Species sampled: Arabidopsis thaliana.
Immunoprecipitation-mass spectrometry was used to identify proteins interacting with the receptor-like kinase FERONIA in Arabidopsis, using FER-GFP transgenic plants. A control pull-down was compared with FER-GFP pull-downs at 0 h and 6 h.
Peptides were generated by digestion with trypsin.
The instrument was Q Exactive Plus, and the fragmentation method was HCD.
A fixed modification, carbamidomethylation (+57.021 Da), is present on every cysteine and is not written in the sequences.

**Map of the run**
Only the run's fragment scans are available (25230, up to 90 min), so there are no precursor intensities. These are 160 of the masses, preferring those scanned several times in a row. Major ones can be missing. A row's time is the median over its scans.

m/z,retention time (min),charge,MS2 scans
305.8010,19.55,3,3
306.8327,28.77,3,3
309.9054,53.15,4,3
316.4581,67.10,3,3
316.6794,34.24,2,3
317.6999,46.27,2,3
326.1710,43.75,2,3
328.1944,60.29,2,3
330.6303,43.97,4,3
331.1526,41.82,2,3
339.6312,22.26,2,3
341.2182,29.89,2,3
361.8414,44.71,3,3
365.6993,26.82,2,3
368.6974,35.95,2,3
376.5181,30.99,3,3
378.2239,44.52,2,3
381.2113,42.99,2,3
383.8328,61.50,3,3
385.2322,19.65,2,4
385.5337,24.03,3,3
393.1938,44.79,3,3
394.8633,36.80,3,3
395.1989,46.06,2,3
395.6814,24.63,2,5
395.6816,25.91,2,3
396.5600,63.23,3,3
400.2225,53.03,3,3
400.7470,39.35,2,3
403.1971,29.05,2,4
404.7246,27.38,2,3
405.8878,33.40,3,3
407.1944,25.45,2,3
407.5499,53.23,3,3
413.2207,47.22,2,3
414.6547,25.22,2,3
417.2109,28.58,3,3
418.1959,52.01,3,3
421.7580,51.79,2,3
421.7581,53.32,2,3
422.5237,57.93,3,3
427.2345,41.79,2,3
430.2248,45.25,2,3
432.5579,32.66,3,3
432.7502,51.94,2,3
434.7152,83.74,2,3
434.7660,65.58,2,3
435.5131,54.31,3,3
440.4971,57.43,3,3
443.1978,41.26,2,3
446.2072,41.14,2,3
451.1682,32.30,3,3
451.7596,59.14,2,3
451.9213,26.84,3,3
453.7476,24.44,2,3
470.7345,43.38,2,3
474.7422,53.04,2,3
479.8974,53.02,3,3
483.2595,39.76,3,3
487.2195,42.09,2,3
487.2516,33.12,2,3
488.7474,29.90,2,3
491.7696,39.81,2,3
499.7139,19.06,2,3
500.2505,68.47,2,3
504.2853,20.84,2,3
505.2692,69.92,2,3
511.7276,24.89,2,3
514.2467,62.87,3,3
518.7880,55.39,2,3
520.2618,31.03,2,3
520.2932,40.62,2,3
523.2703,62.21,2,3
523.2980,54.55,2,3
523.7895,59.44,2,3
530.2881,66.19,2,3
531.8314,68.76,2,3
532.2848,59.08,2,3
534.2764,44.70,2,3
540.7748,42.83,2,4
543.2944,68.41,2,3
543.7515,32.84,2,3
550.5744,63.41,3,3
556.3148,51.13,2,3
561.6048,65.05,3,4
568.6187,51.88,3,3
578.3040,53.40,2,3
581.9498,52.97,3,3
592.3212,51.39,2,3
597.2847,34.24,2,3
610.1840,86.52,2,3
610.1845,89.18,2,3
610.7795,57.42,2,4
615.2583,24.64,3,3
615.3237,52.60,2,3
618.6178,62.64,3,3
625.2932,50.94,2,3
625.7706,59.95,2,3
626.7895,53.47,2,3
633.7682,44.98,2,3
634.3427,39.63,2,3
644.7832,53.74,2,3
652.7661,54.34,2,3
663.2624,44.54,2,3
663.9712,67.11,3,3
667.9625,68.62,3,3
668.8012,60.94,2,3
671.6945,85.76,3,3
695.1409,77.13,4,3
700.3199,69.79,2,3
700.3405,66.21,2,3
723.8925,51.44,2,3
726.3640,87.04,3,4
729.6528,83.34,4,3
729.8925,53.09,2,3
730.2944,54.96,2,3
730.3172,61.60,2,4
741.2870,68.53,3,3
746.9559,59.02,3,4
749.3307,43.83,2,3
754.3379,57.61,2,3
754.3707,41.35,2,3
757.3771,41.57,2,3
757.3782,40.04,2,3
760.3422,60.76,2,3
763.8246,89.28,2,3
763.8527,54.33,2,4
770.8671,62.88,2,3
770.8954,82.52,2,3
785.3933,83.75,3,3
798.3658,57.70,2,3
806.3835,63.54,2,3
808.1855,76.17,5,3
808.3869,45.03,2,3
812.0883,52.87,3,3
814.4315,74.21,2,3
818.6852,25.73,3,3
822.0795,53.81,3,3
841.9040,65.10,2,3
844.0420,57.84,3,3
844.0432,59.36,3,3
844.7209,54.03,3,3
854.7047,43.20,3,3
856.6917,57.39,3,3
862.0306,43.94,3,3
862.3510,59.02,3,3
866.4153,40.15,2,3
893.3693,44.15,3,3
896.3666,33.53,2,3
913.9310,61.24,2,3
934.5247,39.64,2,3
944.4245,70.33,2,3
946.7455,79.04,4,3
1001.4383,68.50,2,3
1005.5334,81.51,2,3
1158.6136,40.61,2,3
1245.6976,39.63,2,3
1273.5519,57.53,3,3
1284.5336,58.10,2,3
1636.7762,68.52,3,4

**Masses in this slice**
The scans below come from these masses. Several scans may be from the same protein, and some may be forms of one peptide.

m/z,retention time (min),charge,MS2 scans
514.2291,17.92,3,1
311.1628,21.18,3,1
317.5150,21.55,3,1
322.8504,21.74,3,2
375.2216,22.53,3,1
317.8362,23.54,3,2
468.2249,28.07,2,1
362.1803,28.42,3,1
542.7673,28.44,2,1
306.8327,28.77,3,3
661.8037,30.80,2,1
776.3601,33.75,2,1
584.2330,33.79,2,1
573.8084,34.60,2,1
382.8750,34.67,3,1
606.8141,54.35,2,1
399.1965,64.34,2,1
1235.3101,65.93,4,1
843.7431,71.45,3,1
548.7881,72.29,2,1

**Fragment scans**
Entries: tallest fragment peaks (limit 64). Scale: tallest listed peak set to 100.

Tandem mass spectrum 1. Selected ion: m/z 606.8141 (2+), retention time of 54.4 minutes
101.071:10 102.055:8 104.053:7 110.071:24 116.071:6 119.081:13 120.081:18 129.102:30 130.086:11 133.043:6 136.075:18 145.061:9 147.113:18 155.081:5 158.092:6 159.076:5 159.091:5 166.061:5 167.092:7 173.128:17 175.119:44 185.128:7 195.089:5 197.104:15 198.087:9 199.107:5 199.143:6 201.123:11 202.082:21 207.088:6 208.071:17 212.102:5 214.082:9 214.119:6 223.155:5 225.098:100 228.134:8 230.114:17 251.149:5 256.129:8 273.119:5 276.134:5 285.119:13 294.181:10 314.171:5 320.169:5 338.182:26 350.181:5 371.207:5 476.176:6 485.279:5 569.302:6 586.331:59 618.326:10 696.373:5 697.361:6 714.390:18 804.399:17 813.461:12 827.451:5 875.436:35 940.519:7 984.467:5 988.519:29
Explained peaks:
* 175.119 = y1 +R
* 804.399 = y6
* 875.436 = y7 +A
* 988.519 = y8 +L
* 225.098 = b2 +SH
* 338.182 = b3 +L
* 158.092 = y1-NH3
* 273.119 = y2-NH3
* 207.088 = b2-H2O
* 320.169 = b3-H2O
* 197.104 = a2
* 371.207 = int. LAW
* 101.071 = imm. Q
* 110.071 = imm. H
* 159.091 = imm. W
Candidates, best first:
  SHLAWVQTDR (90%)
From: 2-Cys peroxiredoxin BAS1, chloroplastic (BAS1, Q96291) (or a close relative)

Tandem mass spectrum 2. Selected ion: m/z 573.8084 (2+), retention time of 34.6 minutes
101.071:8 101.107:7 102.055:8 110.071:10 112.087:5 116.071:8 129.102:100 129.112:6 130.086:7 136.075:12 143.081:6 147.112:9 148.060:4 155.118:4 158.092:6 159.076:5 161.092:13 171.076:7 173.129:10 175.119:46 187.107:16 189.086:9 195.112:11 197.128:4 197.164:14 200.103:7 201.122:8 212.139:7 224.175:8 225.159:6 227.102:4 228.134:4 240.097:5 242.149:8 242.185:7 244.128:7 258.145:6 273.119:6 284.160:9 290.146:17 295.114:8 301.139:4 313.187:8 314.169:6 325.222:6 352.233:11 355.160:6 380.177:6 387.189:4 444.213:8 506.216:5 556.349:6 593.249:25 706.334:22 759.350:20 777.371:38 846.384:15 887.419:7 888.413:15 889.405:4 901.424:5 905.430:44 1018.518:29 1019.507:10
Explained peaks:
* 175.119 = y1 +R
* 290.146 = y2 +D
* 506.216 = y4 +SE
* 593.249 = y5 +S
* 706.334 = y6 +L
* 777.371 = y7 +A
* 905.430 = y8 +Q
* 1018.518 = y9 +L
* 242.185 = b2 +KL
* 158.092 = y1-NH3
* 273.119 = y2-NH3
* 887.419 = y8-H2O
* 888.413 = y8-NH3
* 444.213 = y8-H2O++
* 224.175 = b2-H2O
* 225.159 = b2-NH3
* 352.233 = b3-H2O
* 101.107 = a1
* 173.129 = int. LS-CO
* 200.103 = int. QA
* 201.122 = int. LS
* 242.149 = int. LQ
* 313.187 = int. LQA
* 101.071 = imm. Q
* 102.055 = imm. E
* 112.087 = imm. R-NH3
* 129.112 = imm. R
Candidates, best first:
  KLQALSSEDR (99%)
From: Delta-1-pyrroline-5-carboxylate synthase A (P5CSA, P54887) (or a close relative)

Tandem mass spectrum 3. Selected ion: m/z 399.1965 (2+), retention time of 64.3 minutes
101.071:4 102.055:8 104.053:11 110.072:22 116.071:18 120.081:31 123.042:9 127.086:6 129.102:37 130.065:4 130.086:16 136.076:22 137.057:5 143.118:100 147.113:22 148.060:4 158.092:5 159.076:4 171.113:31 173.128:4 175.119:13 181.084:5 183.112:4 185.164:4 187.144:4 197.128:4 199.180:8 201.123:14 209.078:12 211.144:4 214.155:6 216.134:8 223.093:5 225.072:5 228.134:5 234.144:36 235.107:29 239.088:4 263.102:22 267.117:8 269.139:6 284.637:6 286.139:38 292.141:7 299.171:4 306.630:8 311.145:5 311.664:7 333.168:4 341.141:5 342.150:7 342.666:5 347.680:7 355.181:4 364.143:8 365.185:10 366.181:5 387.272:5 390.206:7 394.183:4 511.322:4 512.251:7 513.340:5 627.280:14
Explained peaks:
* 147.113 = y1 +K
* 234.144 = y2 +S
* 365.185 = y3 +M
* 512.251 = y4 +F
* 627.280 = y5 +D
* 171.113 = b2 +GL
* 286.139 = b3 +D
* 129.102 = y1-H2O
* 130.086 = y1-NH3
* 216.134 = y2-H2O
* 143.118 = a2
* 235.107 = int. DF-CO
* 263.102 = int. DF
* 104.053 = imm. M
* 120.081 = imm. F
Candidates, best first:
  GLDFMSK (98%)
From: NADH dehydrogenase [ubiquinone] iron-sulfur protein 2 (NAD7, P93306)

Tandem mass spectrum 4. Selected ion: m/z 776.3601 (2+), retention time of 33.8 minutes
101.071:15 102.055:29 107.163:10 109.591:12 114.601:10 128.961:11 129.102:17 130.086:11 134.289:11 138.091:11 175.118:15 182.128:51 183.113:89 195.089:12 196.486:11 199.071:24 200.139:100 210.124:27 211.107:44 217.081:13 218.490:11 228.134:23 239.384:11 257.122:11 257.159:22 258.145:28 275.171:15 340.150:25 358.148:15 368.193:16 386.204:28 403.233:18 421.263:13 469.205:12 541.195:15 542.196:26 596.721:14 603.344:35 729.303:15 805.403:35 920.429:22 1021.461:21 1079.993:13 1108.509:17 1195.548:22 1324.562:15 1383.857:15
Explained peaks:
* 275.171 = y2 +QK
* 403.233 = y3 +Q
* 603.344 = y5 +SL
* 805.403 = y7 +SD
* 920.429 = y8 +D
* 1108.509 = y10 +ST
* 1195.548 = y11 +S
* 228.134 = b2 +QV
* 129.102 = y1-H2O
* 130.086 = y1-NH3
* 257.159 = y2-H2O
* 258.145 = y2-NH3
* 386.204 = y3-NH3
* 210.124 = b2-H2O
* 211.107 = b2-NH3
* 340.150 = b3-NH3
* 729.303 = b7-H2O
* 101.071 = a1
* 200.139 = a2
* 199.071 = int. ES-H2O
* 217.081 = int. ES
* 257.122 = int. QQ
* 102.055 = imm. E
Candidates, best first:
  QVESSTDSDSLQQK (99%)
From: hypothetical protein (AT9943_LOCUS8460, A0A7G2EEB1)

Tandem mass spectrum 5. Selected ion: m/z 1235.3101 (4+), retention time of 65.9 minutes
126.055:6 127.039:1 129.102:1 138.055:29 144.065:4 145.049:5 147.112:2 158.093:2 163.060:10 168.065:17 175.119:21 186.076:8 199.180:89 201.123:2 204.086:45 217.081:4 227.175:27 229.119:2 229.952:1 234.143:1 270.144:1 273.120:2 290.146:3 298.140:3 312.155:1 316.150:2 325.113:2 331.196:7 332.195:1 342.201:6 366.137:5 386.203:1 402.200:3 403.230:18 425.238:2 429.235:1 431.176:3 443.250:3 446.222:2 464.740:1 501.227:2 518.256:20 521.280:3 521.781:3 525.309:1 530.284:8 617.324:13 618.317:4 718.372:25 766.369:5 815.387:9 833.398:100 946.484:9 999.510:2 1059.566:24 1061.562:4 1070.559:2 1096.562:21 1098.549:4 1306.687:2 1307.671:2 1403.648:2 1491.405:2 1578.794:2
Explained peaks: no ion series assigned
Candidates, best first: unidentified

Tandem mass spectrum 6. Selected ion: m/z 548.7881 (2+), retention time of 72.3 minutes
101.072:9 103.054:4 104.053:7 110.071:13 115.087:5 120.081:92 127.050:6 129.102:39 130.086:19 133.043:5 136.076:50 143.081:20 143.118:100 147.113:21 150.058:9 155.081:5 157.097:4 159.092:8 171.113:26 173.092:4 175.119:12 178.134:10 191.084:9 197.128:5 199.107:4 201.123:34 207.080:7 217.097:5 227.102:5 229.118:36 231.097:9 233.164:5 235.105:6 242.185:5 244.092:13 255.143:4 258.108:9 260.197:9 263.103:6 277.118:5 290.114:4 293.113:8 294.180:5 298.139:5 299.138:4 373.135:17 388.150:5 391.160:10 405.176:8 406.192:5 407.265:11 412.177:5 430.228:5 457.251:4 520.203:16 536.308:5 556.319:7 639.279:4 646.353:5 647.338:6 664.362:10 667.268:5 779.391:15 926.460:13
Explained peaks:
* 147.113 = y1 +K
* 260.197 = y2 +I
* 407.265 = y3 +F
* 536.308 = y4 +E
* 664.362 = y5 +Q
* 779.391 = y6 +D
* 926.460 = y7 +F
* 171.113 = b2 +AV
* 129.102 = y1-H2O
* 130.086 = y1-NH3
* 242.185 = y2-H2O
* 646.353 = y5-H2O
* 647.338 = y5-NH3
* 143.118 = a2
* 235.105 = int. FD-CO
* 244.092 = int. DQ
* 258.108 = int. QE
* 263.103 = int. FD
* 277.118 = int. EF
* 373.135 = int. DQE
* 391.160 = int. FDQ
* 405.176 = int. QEF
* 520.203 = int. FDQE
* 101.072 = imm. Q
* 120.081 = imm. F
Candidates, best first:
  AVFDQEFIK (99%)
From: 2-Cys peroxiredoxin BAS1, chloroplastic (BAS1, Q96291) (or a close relative)

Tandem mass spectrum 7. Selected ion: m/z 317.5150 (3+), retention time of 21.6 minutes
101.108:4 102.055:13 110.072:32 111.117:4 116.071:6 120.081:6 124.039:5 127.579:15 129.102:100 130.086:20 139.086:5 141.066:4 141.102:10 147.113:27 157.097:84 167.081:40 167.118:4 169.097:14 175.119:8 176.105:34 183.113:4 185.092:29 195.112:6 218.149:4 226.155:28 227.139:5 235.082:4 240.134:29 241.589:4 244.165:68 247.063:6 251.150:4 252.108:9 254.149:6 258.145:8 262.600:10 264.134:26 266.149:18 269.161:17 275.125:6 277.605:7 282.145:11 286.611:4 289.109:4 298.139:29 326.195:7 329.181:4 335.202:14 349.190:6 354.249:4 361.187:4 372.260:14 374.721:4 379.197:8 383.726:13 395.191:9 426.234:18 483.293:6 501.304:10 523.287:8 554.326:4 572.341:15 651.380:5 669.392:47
Explained peaks:
* 147.113 = y1 +K
* 244.165 = y2 +P
* 372.260 = y3 +K
* 501.304 = y4 +E
* 572.341 = y5 +A
* 669.392 = y6 +P
* 335.202 = y6++
* 383.726 = y7++ +P
* 185.092 = b2 +PS
* 282.145 = b3 +P
* 379.197 = b4 +P
* 129.102 = y1-H2O
* 130.086 = y1-NH3
* 226.155 = y2-H2O
* 227.139 = y2-NH3
* 354.249 = y3-H2O
* 483.293 = y4-H2O
* 554.326 = y5-H2O
* 651.380 = y6-H2O
* 326.195 = y6-H2O++
* 374.721 = y7-H2O++
* 167.081 = b2-H2O
* 264.134 = b3-H2O
* 361.187 = b4-H2O
* 157.097 = a2
* 254.149 = a3
* 141.102 = int. PA-CO
* 167.118 = int. PP-CO
* 169.097 = int. PA
* 195.112 = int. PP
* 240.134 = int. EK-H2O
* 258.145 = int. EK
* 266.149 = int. PPA
* 298.139 = int. PAE
* 329.181 = int. AEK
* 395.191 = int. PPAE
* 426.234 = int. PAEK
* 523.287 = int. PPAEK
* 101.108 = imm. K
* 102.055 = imm. E
Candidates, best first:
  PSPPAEKPK (99%)
From: Dihydrolipoyllysine-residue succinyltransferase component of 2-oxoglutarate dehydrogenase complex 1, mitochondrial (At5g55070, Q9FLQ4)

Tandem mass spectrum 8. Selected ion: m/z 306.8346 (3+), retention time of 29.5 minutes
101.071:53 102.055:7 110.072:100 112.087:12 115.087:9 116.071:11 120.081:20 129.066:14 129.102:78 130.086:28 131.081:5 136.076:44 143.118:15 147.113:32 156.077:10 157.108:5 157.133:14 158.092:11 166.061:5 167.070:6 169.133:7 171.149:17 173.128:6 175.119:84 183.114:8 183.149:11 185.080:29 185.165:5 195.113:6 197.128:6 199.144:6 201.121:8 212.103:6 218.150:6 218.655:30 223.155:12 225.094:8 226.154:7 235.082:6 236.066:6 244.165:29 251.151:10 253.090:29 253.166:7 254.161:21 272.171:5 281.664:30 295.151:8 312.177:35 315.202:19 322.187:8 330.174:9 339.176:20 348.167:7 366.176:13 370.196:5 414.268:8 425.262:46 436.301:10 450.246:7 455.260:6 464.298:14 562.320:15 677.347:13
Explained peaks:
* 175.119 = y1 +R
* 312.177 = y2 +H
* 425.262 = y3 +I
* 562.320 = y4 +H
* 281.664 = y4++
* 677.347 = y5 +D
* 339.176 = y5++
* 129.066 = b2 +GA
* 157.108 = y1-H2O
* 158.092 = y1-NH3
* 295.151 = y2-NH3
* 330.174 = y5-H2O++
* 101.071 = a2
* 366.176 = int. IDH
* 110.072 = imm. H
* 112.087 = imm. R-NH3
Candidates, best first:
  GAIDHIHR (99%)
From: Delta-1-pyrroline-5-carboxylate synthase A (P5CSA, P54887)

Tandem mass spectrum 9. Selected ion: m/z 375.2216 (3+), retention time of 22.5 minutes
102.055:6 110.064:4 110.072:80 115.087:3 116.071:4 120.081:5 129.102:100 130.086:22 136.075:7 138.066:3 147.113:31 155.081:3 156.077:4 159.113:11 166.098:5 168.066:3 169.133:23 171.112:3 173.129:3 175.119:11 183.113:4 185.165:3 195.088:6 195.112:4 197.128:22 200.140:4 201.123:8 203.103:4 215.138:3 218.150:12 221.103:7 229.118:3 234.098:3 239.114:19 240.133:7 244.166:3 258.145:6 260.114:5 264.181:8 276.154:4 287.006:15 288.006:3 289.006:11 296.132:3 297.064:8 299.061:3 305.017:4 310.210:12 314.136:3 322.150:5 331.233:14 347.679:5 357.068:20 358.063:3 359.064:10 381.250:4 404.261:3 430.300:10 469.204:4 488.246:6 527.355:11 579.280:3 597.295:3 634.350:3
Explained peaks:
* 147.113 = y1 +K
* 218.150 = y2 +A
* 331.233 = y3 +L
* 430.300 = y4 +V
* 527.355 = y5 +P
* 264.181 = y5++
* 239.114 = b2 +HT
* 469.204 = b4 +TE
* 597.295 = b5 +K
* 347.679 = b6++ +P
* 129.102 = y1-H2O
* 130.086 = y1-NH3
* 200.140 = y2-H2O
* 201.123 = y2-NH3
* 221.103 = b2-H2O
* 322.150 = b3-H2O
* 310.210 = int. PVL
* 381.250 = int. PVLA
* 102.055 = imm. E
* 110.072 = imm. H
Candidates, best first:
  HTTEKPVLAK (99%)
From: Cysteine and histidine-rich domain-containing protein RAR1 (RAR1, Q9SE33)

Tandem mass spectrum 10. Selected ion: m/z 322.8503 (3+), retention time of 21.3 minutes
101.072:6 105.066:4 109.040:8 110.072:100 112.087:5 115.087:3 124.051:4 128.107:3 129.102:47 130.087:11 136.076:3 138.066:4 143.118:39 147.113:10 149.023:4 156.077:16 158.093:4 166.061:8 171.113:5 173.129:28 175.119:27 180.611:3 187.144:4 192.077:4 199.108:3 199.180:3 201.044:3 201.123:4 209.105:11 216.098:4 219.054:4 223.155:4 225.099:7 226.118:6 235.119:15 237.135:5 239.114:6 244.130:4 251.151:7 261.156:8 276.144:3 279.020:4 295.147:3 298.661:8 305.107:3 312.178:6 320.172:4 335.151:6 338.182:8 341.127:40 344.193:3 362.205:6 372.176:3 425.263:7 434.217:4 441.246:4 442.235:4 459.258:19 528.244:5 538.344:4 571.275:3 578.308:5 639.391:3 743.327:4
Explained peaks:
* 147.113 = y1 +K
* 261.156 = y2 +N
* 362.205 = y3 +T
* 459.258 = y4 +P
* 298.661 = y5++ +H
* 171.113 = b2 +AV
* 129.102 = y1-H2O
* 130.087 = y1-NH3
* 244.130 = y2-NH3
* 344.193 = y3-H2O
* 441.246 = y4-H2O
* 442.235 = y4-NH3
* 578.308 = y5-H2O
* 143.118 = a2
* 320.172 = int. TVH-H2O
* 338.182 = int. TVH
* 110.072 = imm. H
Candidates, best first:
  AVTVHPTNK (99%)
From: Pre-mRNA-processing factor 19 homolog 2 (PRP19B, O22785)

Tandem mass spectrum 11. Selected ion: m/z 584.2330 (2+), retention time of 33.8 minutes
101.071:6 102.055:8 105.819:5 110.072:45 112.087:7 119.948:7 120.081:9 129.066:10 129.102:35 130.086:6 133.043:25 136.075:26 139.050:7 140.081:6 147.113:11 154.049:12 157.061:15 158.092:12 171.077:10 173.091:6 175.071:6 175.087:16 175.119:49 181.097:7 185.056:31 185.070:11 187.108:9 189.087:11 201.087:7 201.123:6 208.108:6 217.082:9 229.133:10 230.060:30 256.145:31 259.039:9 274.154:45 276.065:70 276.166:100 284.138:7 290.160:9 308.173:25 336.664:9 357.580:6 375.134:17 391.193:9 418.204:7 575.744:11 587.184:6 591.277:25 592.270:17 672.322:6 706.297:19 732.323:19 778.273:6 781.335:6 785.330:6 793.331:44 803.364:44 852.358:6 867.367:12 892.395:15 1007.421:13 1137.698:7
Explained peaks:
* 175.119 = y1 +R
* 276.166 = y2 +T
* 391.193 = y3 +D
* 591.277 = y5 +AE
* 706.297 = y6 +D
* 793.331 = y7 +S
* 892.395 = y8 +V
* 1007.421 = y9 +D
* 276.065 = b2 +CD
* 375.134 = b3 +V
* 158.092 = y1-NH3
* 133.043 = a1
* 102.055 = imm. E
* 112.087 = imm. R-NH3
Candidates, best first:
  CDVSDAEDTR (99%)
From: 3-oxo-Delta(4,5)-steroid 5-beta-reductase (VEP1, Q9STX2)

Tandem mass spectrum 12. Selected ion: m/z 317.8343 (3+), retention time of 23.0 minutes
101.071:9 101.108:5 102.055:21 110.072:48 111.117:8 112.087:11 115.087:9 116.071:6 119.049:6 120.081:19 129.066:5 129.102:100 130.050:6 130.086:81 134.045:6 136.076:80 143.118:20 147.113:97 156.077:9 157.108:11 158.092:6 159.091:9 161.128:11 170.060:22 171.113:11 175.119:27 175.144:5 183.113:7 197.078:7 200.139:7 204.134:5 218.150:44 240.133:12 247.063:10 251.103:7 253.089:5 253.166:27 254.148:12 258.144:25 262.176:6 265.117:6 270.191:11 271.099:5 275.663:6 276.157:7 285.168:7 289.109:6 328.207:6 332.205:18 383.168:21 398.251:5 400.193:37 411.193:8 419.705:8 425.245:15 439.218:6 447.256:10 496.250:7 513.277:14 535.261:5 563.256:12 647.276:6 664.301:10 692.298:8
Explained peaks:
* 147.113 = y1 +K
* 276.157 = y2 +E
* 439.218 = y3 +Y
* 419.705 = y6++ +RQD
* 270.191 = b2 +IR
* 398.251 = b3 +Q
* 513.277 = b4 +D
* 129.102 = y1-H2O
* 130.086 = y1-NH3
* 258.144 = y2-H2O
* 411.193 = y6-NH3++
* 253.166 = b2-NH3
* 496.250 = b4-NH3
* 400.193 = int. RQD
* 563.256 = int. RQDY
* 101.071 = imm. Q
* 101.108 = imm. K
* 102.055 = imm. E
* 112.087 = imm. R-NH3
* 136.076 = imm. Y
Candidates, best first:
  IRQDYEK (99%)
From: V-type proton ATPase subunit E1 (VHA-E1, Q39258)

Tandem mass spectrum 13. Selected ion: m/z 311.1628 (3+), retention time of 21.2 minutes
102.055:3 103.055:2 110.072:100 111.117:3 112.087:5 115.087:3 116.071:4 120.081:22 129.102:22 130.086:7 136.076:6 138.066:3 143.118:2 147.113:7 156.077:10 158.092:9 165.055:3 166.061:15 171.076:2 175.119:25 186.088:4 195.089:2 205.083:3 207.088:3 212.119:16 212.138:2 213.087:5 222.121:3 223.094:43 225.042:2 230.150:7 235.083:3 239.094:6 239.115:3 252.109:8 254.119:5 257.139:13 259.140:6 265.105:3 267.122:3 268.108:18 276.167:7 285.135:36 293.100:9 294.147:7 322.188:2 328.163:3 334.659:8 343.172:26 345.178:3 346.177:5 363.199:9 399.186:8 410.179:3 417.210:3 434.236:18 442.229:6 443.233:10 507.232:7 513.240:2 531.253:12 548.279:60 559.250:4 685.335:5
Explained peaks:
* 175.119 = y1 +R
* 276.167 = y2 +T
* 363.199 = y3 +S
* 434.236 = y4 +A
* 548.279 = y5 +N
* 685.335 = y6 +H
* 343.172 = y6++
* 158.092 = y1-NH3
* 259.140 = y2-NH3
* 417.210 = y4-NH3
* 531.253 = y5-NH3
* 334.659 = y6-NH3++
* 186.088 = int. NA
* 252.109 = int. HN
* 257.139 = int. FH-CO
* 285.135 = int. FH
* 410.179 = int. HNAS
* 110.072 = imm. H
* 112.087 = imm. R-NH3
* 120.081 = imm. F
Candidates, best first:
  VFHNASTR (99%)
From: Delta-1-pyrroline-5-carboxylate synthase A (P5CSA, P54887) (or a close relative)

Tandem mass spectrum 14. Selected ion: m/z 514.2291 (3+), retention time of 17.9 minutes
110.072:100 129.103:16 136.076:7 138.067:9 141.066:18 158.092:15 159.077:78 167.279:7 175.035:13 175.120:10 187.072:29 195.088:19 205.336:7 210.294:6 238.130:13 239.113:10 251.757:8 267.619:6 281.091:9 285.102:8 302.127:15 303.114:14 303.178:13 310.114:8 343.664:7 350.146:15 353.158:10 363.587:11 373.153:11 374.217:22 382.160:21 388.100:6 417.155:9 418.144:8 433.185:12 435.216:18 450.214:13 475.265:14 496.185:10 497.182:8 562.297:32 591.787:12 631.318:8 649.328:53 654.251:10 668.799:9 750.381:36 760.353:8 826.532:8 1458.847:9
Explained peaks:
* 175.120 = y1 +R
* 303.178 = y3 +AG
* 374.217 = y4 +A
* 475.265 = y5 +T
* 562.297 = y6 +S
* 649.328 = y7 +S
* 750.381 = y8 +T
* 591.787 = y12++
* 187.072 = b2 +DA
* 496.185 = b5 +DGH
* 654.251 = b7 +GT
* 158.092 = y1-NH3
* 631.318 = y7-H2O
* 435.216 = y9-H2O++
* 668.799 = y14-H2O++
* 159.077 = a2
* 195.088 = int. GH
* 239.113 = int. TH
* 310.114 = int. DGH
* 353.158 = int. GHGT
* 110.072 = imm. H
Candidates, best first:
  DADGHGTHTSSTAAGR (99%)
From: Subtilisin-like protease SBT1.6 (SBT1.6, O49607)

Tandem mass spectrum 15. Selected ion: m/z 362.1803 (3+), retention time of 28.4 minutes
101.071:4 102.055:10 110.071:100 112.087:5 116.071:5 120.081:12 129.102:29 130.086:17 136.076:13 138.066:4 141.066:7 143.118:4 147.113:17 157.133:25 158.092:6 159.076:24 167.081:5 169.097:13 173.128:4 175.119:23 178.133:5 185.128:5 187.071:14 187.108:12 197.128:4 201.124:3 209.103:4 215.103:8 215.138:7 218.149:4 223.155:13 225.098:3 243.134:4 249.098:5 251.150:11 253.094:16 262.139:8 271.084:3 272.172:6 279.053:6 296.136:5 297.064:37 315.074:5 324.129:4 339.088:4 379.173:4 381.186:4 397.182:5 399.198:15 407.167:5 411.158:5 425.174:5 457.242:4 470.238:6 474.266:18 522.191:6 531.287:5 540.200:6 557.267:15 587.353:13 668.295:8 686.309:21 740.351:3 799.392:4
Explained peaks:
* 147.113 = y1 +K
* 262.139 = y2 +D
* 399.198 = y3 +H
* 470.238 = y4 +A
* 557.267 = y5 +S
* 686.309 = y6 +E
* 799.392 = y7 +I
* 215.103 = b2 +VD
* 129.102 = y1-H2O
* 130.086 = y1-NH3
* 381.186 = y3-H2O
* 668.295 = y6-H2O
* 187.108 = a2
* 296.136 = int. SAH
* 324.129 = int. AHD
* 425.174 = int. ESAH
* 102.055 = imm. E
* 110.071 = imm. H
Candidates, best first:
  VDAIESAHDK (99%)
From: Protein CHAPERONE-LIKE PROTEIN OF POR1, chloroplastic (C24_LOCUS15357, A0A5S9XJR6)

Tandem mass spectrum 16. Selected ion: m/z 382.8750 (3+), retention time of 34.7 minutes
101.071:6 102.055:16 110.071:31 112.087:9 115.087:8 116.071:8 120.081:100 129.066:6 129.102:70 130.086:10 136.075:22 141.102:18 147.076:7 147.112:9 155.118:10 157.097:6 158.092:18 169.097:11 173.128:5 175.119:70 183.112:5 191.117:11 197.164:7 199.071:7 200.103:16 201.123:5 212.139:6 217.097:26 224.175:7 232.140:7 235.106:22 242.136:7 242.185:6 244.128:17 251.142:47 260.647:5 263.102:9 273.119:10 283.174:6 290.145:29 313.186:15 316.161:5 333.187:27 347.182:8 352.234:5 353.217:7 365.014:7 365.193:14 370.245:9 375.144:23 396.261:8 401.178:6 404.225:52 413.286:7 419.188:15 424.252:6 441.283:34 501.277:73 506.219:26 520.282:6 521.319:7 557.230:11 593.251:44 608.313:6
The same neutral mass as scan 2, at another charge and at about the same time. Recurring here: that scan's b2, y1, y2, y4 and y5.
Explained peaks:
* 175.119 = y1 +R
* 290.145 = y2 +D
* 419.188 = y3 +E
* 506.219 = y4 +S
* 593.251 = y5 +S
* 242.185 = b2 +KL
* 370.245 = b3 +Q
* 441.283 = b4 +A
* 158.092 = y1-NH3
* 273.119 = y2-NH3
* 401.178 = y3-H2O
* 224.175 = b2-H2O
* 352.234 = b3-H2O
* 353.217 = b3-NH3
* 424.252 = b4-NH3
* 212.139 = b4-H2O++
* 413.286 = a4
* 313.186 = int. LQA
* 101.071 = imm. Q
* 102.055 = imm. E
* 112.087 = imm. R-NH3
Candidates, best first:
  KLQALSSEDR (99%)
From: Delta-1-pyrroline-5-carboxylate synthase A (P5CSA, P54887) (or a close relative)

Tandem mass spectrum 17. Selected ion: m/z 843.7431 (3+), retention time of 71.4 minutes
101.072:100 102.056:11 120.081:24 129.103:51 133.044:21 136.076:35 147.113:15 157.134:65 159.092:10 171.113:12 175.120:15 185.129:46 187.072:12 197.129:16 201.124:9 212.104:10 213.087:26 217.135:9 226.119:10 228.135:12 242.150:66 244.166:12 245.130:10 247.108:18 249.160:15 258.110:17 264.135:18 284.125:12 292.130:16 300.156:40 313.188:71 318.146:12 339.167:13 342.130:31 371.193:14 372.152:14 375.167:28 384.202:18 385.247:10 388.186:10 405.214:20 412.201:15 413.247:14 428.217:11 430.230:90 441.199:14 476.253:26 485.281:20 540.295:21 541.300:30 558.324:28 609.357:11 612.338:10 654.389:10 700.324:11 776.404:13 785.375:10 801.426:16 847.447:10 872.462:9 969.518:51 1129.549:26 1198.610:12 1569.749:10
Explained peaks:
* 147.113 = y1 +K
* 430.230 = y4 +PGE
* 558.324 = y5 +K
* 801.426 = y7 +GW
* 872.462 = y8 +A
* 969.518 = y9 +P
* 1129.549 = y10 +C
* 1569.749 = y14
* 785.375 = y14++
* 185.129 = b2 +AL
* 313.188 = b3 +Q
* 476.253 = b4 +Y
* 129.103 = y1-H2O
* 541.300 = y5-NH3
* 157.134 = a2
* 226.119 = int. PAG
* 284.125 = int. PGE
* 342.130 = int. PDE
* 371.193 = int. IQE
* 372.152 = int. QEN
* 405.214 = int. LQY
* 412.201 = int. PAGW
* 441.199 = int. PDEV
* 540.295 = int. PAGWK
* 101.072 = imm. Q
* 102.056 = imm. E
* 133.044 = imm. C(cam)
* 136.076 = imm. Y
* 159.092 = imm. W
Candidates, best first:
  ALQYIQENPDEVCPAGWKPGEK (99%)
From: 2-Cys peroxiredoxin BAS1, chloroplastic (BAS1, Q96291)

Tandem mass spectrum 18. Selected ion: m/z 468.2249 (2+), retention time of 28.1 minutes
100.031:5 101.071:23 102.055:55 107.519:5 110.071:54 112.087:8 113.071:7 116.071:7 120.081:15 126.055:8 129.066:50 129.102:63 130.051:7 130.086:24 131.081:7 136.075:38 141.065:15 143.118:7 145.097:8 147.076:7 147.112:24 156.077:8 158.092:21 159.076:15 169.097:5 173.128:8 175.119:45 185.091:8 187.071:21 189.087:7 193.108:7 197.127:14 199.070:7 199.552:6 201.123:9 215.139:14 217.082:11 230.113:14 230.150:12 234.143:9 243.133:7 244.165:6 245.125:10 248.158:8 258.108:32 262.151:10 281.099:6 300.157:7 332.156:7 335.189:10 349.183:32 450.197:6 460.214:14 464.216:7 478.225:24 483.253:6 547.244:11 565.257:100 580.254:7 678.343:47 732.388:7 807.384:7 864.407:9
Explained peaks:
* 175.119 = y1 +R
* 262.151 = y2 +S
* 349.183 = y3 +S
* 478.225 = y4 +E
* 565.257 = y5 +S
* 678.343 = y6 +L
* 807.384 = y7 +E
* 864.407 = y8 +G
* 129.066 = b2 +AG
* 258.108 = b3 +E
* 158.092 = y1-NH3
* 245.125 = y2-NH3
* 332.156 = y3-NH3
* 460.214 = y4-H2O
* 547.244 = y5-H2O
* 101.071 = a2
* 230.113 = a3
* 159.076 = int. GE-CO
* 173.128 = int. LS-CO
* 187.071 = int. GE
* 189.087 = int. SE-CO
* 199.070 = int. SE-H2O
* 201.123 = int. LS
* 215.139 = int. EL-CO
* 217.082 = int. SE
* 243.133 = int. EL
* 300.157 = int. GEL
* 102.055 = imm. E
* 112.087 = imm. R-NH3
Candidates, best first:
  AGELSESSR (99%)
From: Uncharacterized protein At2g41950/T6D20.6 (At2g41950/T6D20.6, Q84WX6)

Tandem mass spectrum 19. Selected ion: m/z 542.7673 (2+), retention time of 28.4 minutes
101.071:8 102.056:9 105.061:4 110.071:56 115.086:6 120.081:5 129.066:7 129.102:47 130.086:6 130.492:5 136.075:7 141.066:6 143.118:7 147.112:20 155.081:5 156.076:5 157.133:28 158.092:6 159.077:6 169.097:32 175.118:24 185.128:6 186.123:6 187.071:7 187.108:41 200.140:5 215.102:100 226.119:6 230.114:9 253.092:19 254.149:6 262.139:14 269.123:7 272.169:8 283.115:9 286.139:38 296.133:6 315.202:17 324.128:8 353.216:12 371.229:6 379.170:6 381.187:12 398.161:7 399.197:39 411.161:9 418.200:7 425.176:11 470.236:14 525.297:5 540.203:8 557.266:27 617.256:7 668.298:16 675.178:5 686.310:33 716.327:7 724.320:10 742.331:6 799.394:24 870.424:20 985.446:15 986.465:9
Same neutral mass as scan 15, at another charge and at about the same time. The peaks in common include that scan's b2, y1, y2, y3, y4, y5, y6 and y7.
Explained peaks:
* 147.112 = y1 +K
* 262.139 = y2 +D
* 399.197 = y3 +H
* 470.236 = y4 +A
* 557.266 = y5 +S
* 686.310 = y6 +E
* 799.394 = y7 +I
* 870.424 = y8 +A
* 985.446 = y9 +D
* 215.102 = b2 +VD
* 286.139 = b3 +A
* 129.102 = y1-H2O
* 130.086 = y1-NH3
* 381.187 = y3-H2O
* 668.298 = y6-H2O
* 187.108 = a2
* 141.066 = int. SA-H2O
* 157.133 = int. AI-CO
* 159.077 = int. SA
* 185.128 = int. AI
* 187.071 = int. DA
* 253.092 = int. HD
* 296.133 = int. SAH
* 324.128 = int. AHD
* 411.161 = int. SAHD
* 425.176 = int. ESAH
* 102.056 = imm. E
* 110.071 = imm. H
Candidates, best first:
  VDAIESAHDK (99%)
From: Protein CHAPERONE-LIKE PROTEIN OF POR1, chloroplastic (C24_LOCUS15357, A0A5S9XJR6)

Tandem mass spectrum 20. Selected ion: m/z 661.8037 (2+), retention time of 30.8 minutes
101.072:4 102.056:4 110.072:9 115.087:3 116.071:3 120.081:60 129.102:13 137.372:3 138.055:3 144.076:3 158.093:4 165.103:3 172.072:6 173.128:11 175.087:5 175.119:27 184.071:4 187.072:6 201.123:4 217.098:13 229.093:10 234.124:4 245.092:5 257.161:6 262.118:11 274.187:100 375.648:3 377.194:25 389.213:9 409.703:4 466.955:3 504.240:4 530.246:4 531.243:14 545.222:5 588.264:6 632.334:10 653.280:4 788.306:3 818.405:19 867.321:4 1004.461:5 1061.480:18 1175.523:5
Explained peaks:
* 175.119 = y1 +R
* 274.187 = y2 +V
* 389.213 = y3 +D
* 504.240 = y4 +D
* 632.334 = y5 +K
* 818.405 = y7 +GE
* 409.703 = y7++
* 1004.461 = y9 +GE
* 1061.480 = y10 +G
* 531.243 = y10++
* 1175.523 = y11 +N
* 588.264 = y11++
* 262.118 = b2 +FN
* 158.093 = y1-NH3
* 257.161 = y2-NH3
* 245.092 = b2-NH3
* 234.124 = a2
* 653.280 = prec-NH3++
* 144.076 = int. NG-CO
* 172.072 = int. NG
* 187.072 = int. GE
* 229.093 = int. NGG
* 102.056 = imm. E
* 120.081 = imm. F
Candidates, best first:
  FNGGEGEKDDVR (99%)
From: Cytochrome P450 81F4 (CYP81F4, Q9SZU1)

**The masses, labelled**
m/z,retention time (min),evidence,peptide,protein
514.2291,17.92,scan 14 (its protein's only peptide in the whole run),DADGHGTHTSSTAAGR,SBT1.6 (rests on one peptide)
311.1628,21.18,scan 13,VFHNASTR,P5CSA (or a close relative)
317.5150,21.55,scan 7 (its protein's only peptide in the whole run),PSPPAEKPK,At5g55070 (rests on one peptide)
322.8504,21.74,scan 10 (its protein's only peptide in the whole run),AVTVHPTNK,PRP19B (rests on one peptide)
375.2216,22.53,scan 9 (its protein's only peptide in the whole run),HTTEKPVLAK,RAR1 (rests on one peptide)
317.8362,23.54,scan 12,IRQDYEK,VHA-E1
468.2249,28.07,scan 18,AGELSESSR,Uncharacterized protein At2g41950/T6D20.6 (Q84WX6)
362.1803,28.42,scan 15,VDAIESAHDK,"Protein CHAPERONE-LIKE PROTEIN OF POR1, chloroplastic (A0A5S9XJR6)"
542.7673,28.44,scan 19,VDAIESAHDK,"Protein CHAPERONE-LIKE PROTEIN OF POR1, chloroplastic (A0A5S9XJR6)"
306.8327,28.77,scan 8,GAIDHIHR,P5CSA
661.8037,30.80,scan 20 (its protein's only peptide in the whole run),FNGGEGEKDDVR,CYP81F4 (rests on one peptide)
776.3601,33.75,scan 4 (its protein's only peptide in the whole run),QVESSTDSDSLQQK,hypothetical protein (A0A7G2EEB1) (rests on one peptide)
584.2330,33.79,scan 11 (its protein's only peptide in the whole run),CDVSDAEDTR,VEP1 (rests on one peptide)
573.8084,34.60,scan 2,KLQALSSEDR,P5CSA (or a close relative)
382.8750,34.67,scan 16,KLQALSSEDR,P5CSA (or a close relative)
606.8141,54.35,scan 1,SHLAWVQTDR,BAS1 (or a close relative)
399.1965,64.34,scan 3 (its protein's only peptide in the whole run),GLDFMSK,NAD7 (rests on one peptide)
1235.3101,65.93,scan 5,no label,-
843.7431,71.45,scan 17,ALQYIQENPDEVCPAGWKPGEK,BAS1
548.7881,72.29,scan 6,AVFDQEFIK,BAS1 (or a close relative)

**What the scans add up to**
- Scans 1, 6 and 17: 3 peptides of 2-Cys peroxiredoxin BAS1, chloroplastic (BAS1, Q96291). These scans cover residues 86-94, 150-159 and 229-250 of its 266 residues. 2 of the peptides could also come from a close relative.
- Scans 2, 8, 13 and 16: 3 peptides of Delta-1-pyrroline-5-carboxylate synthase A (P5CSA, P54887). These scans cover residues 308-317, 612-619 and 648-655 of its 717 residues. 2 of the peptides could also come from a close relative.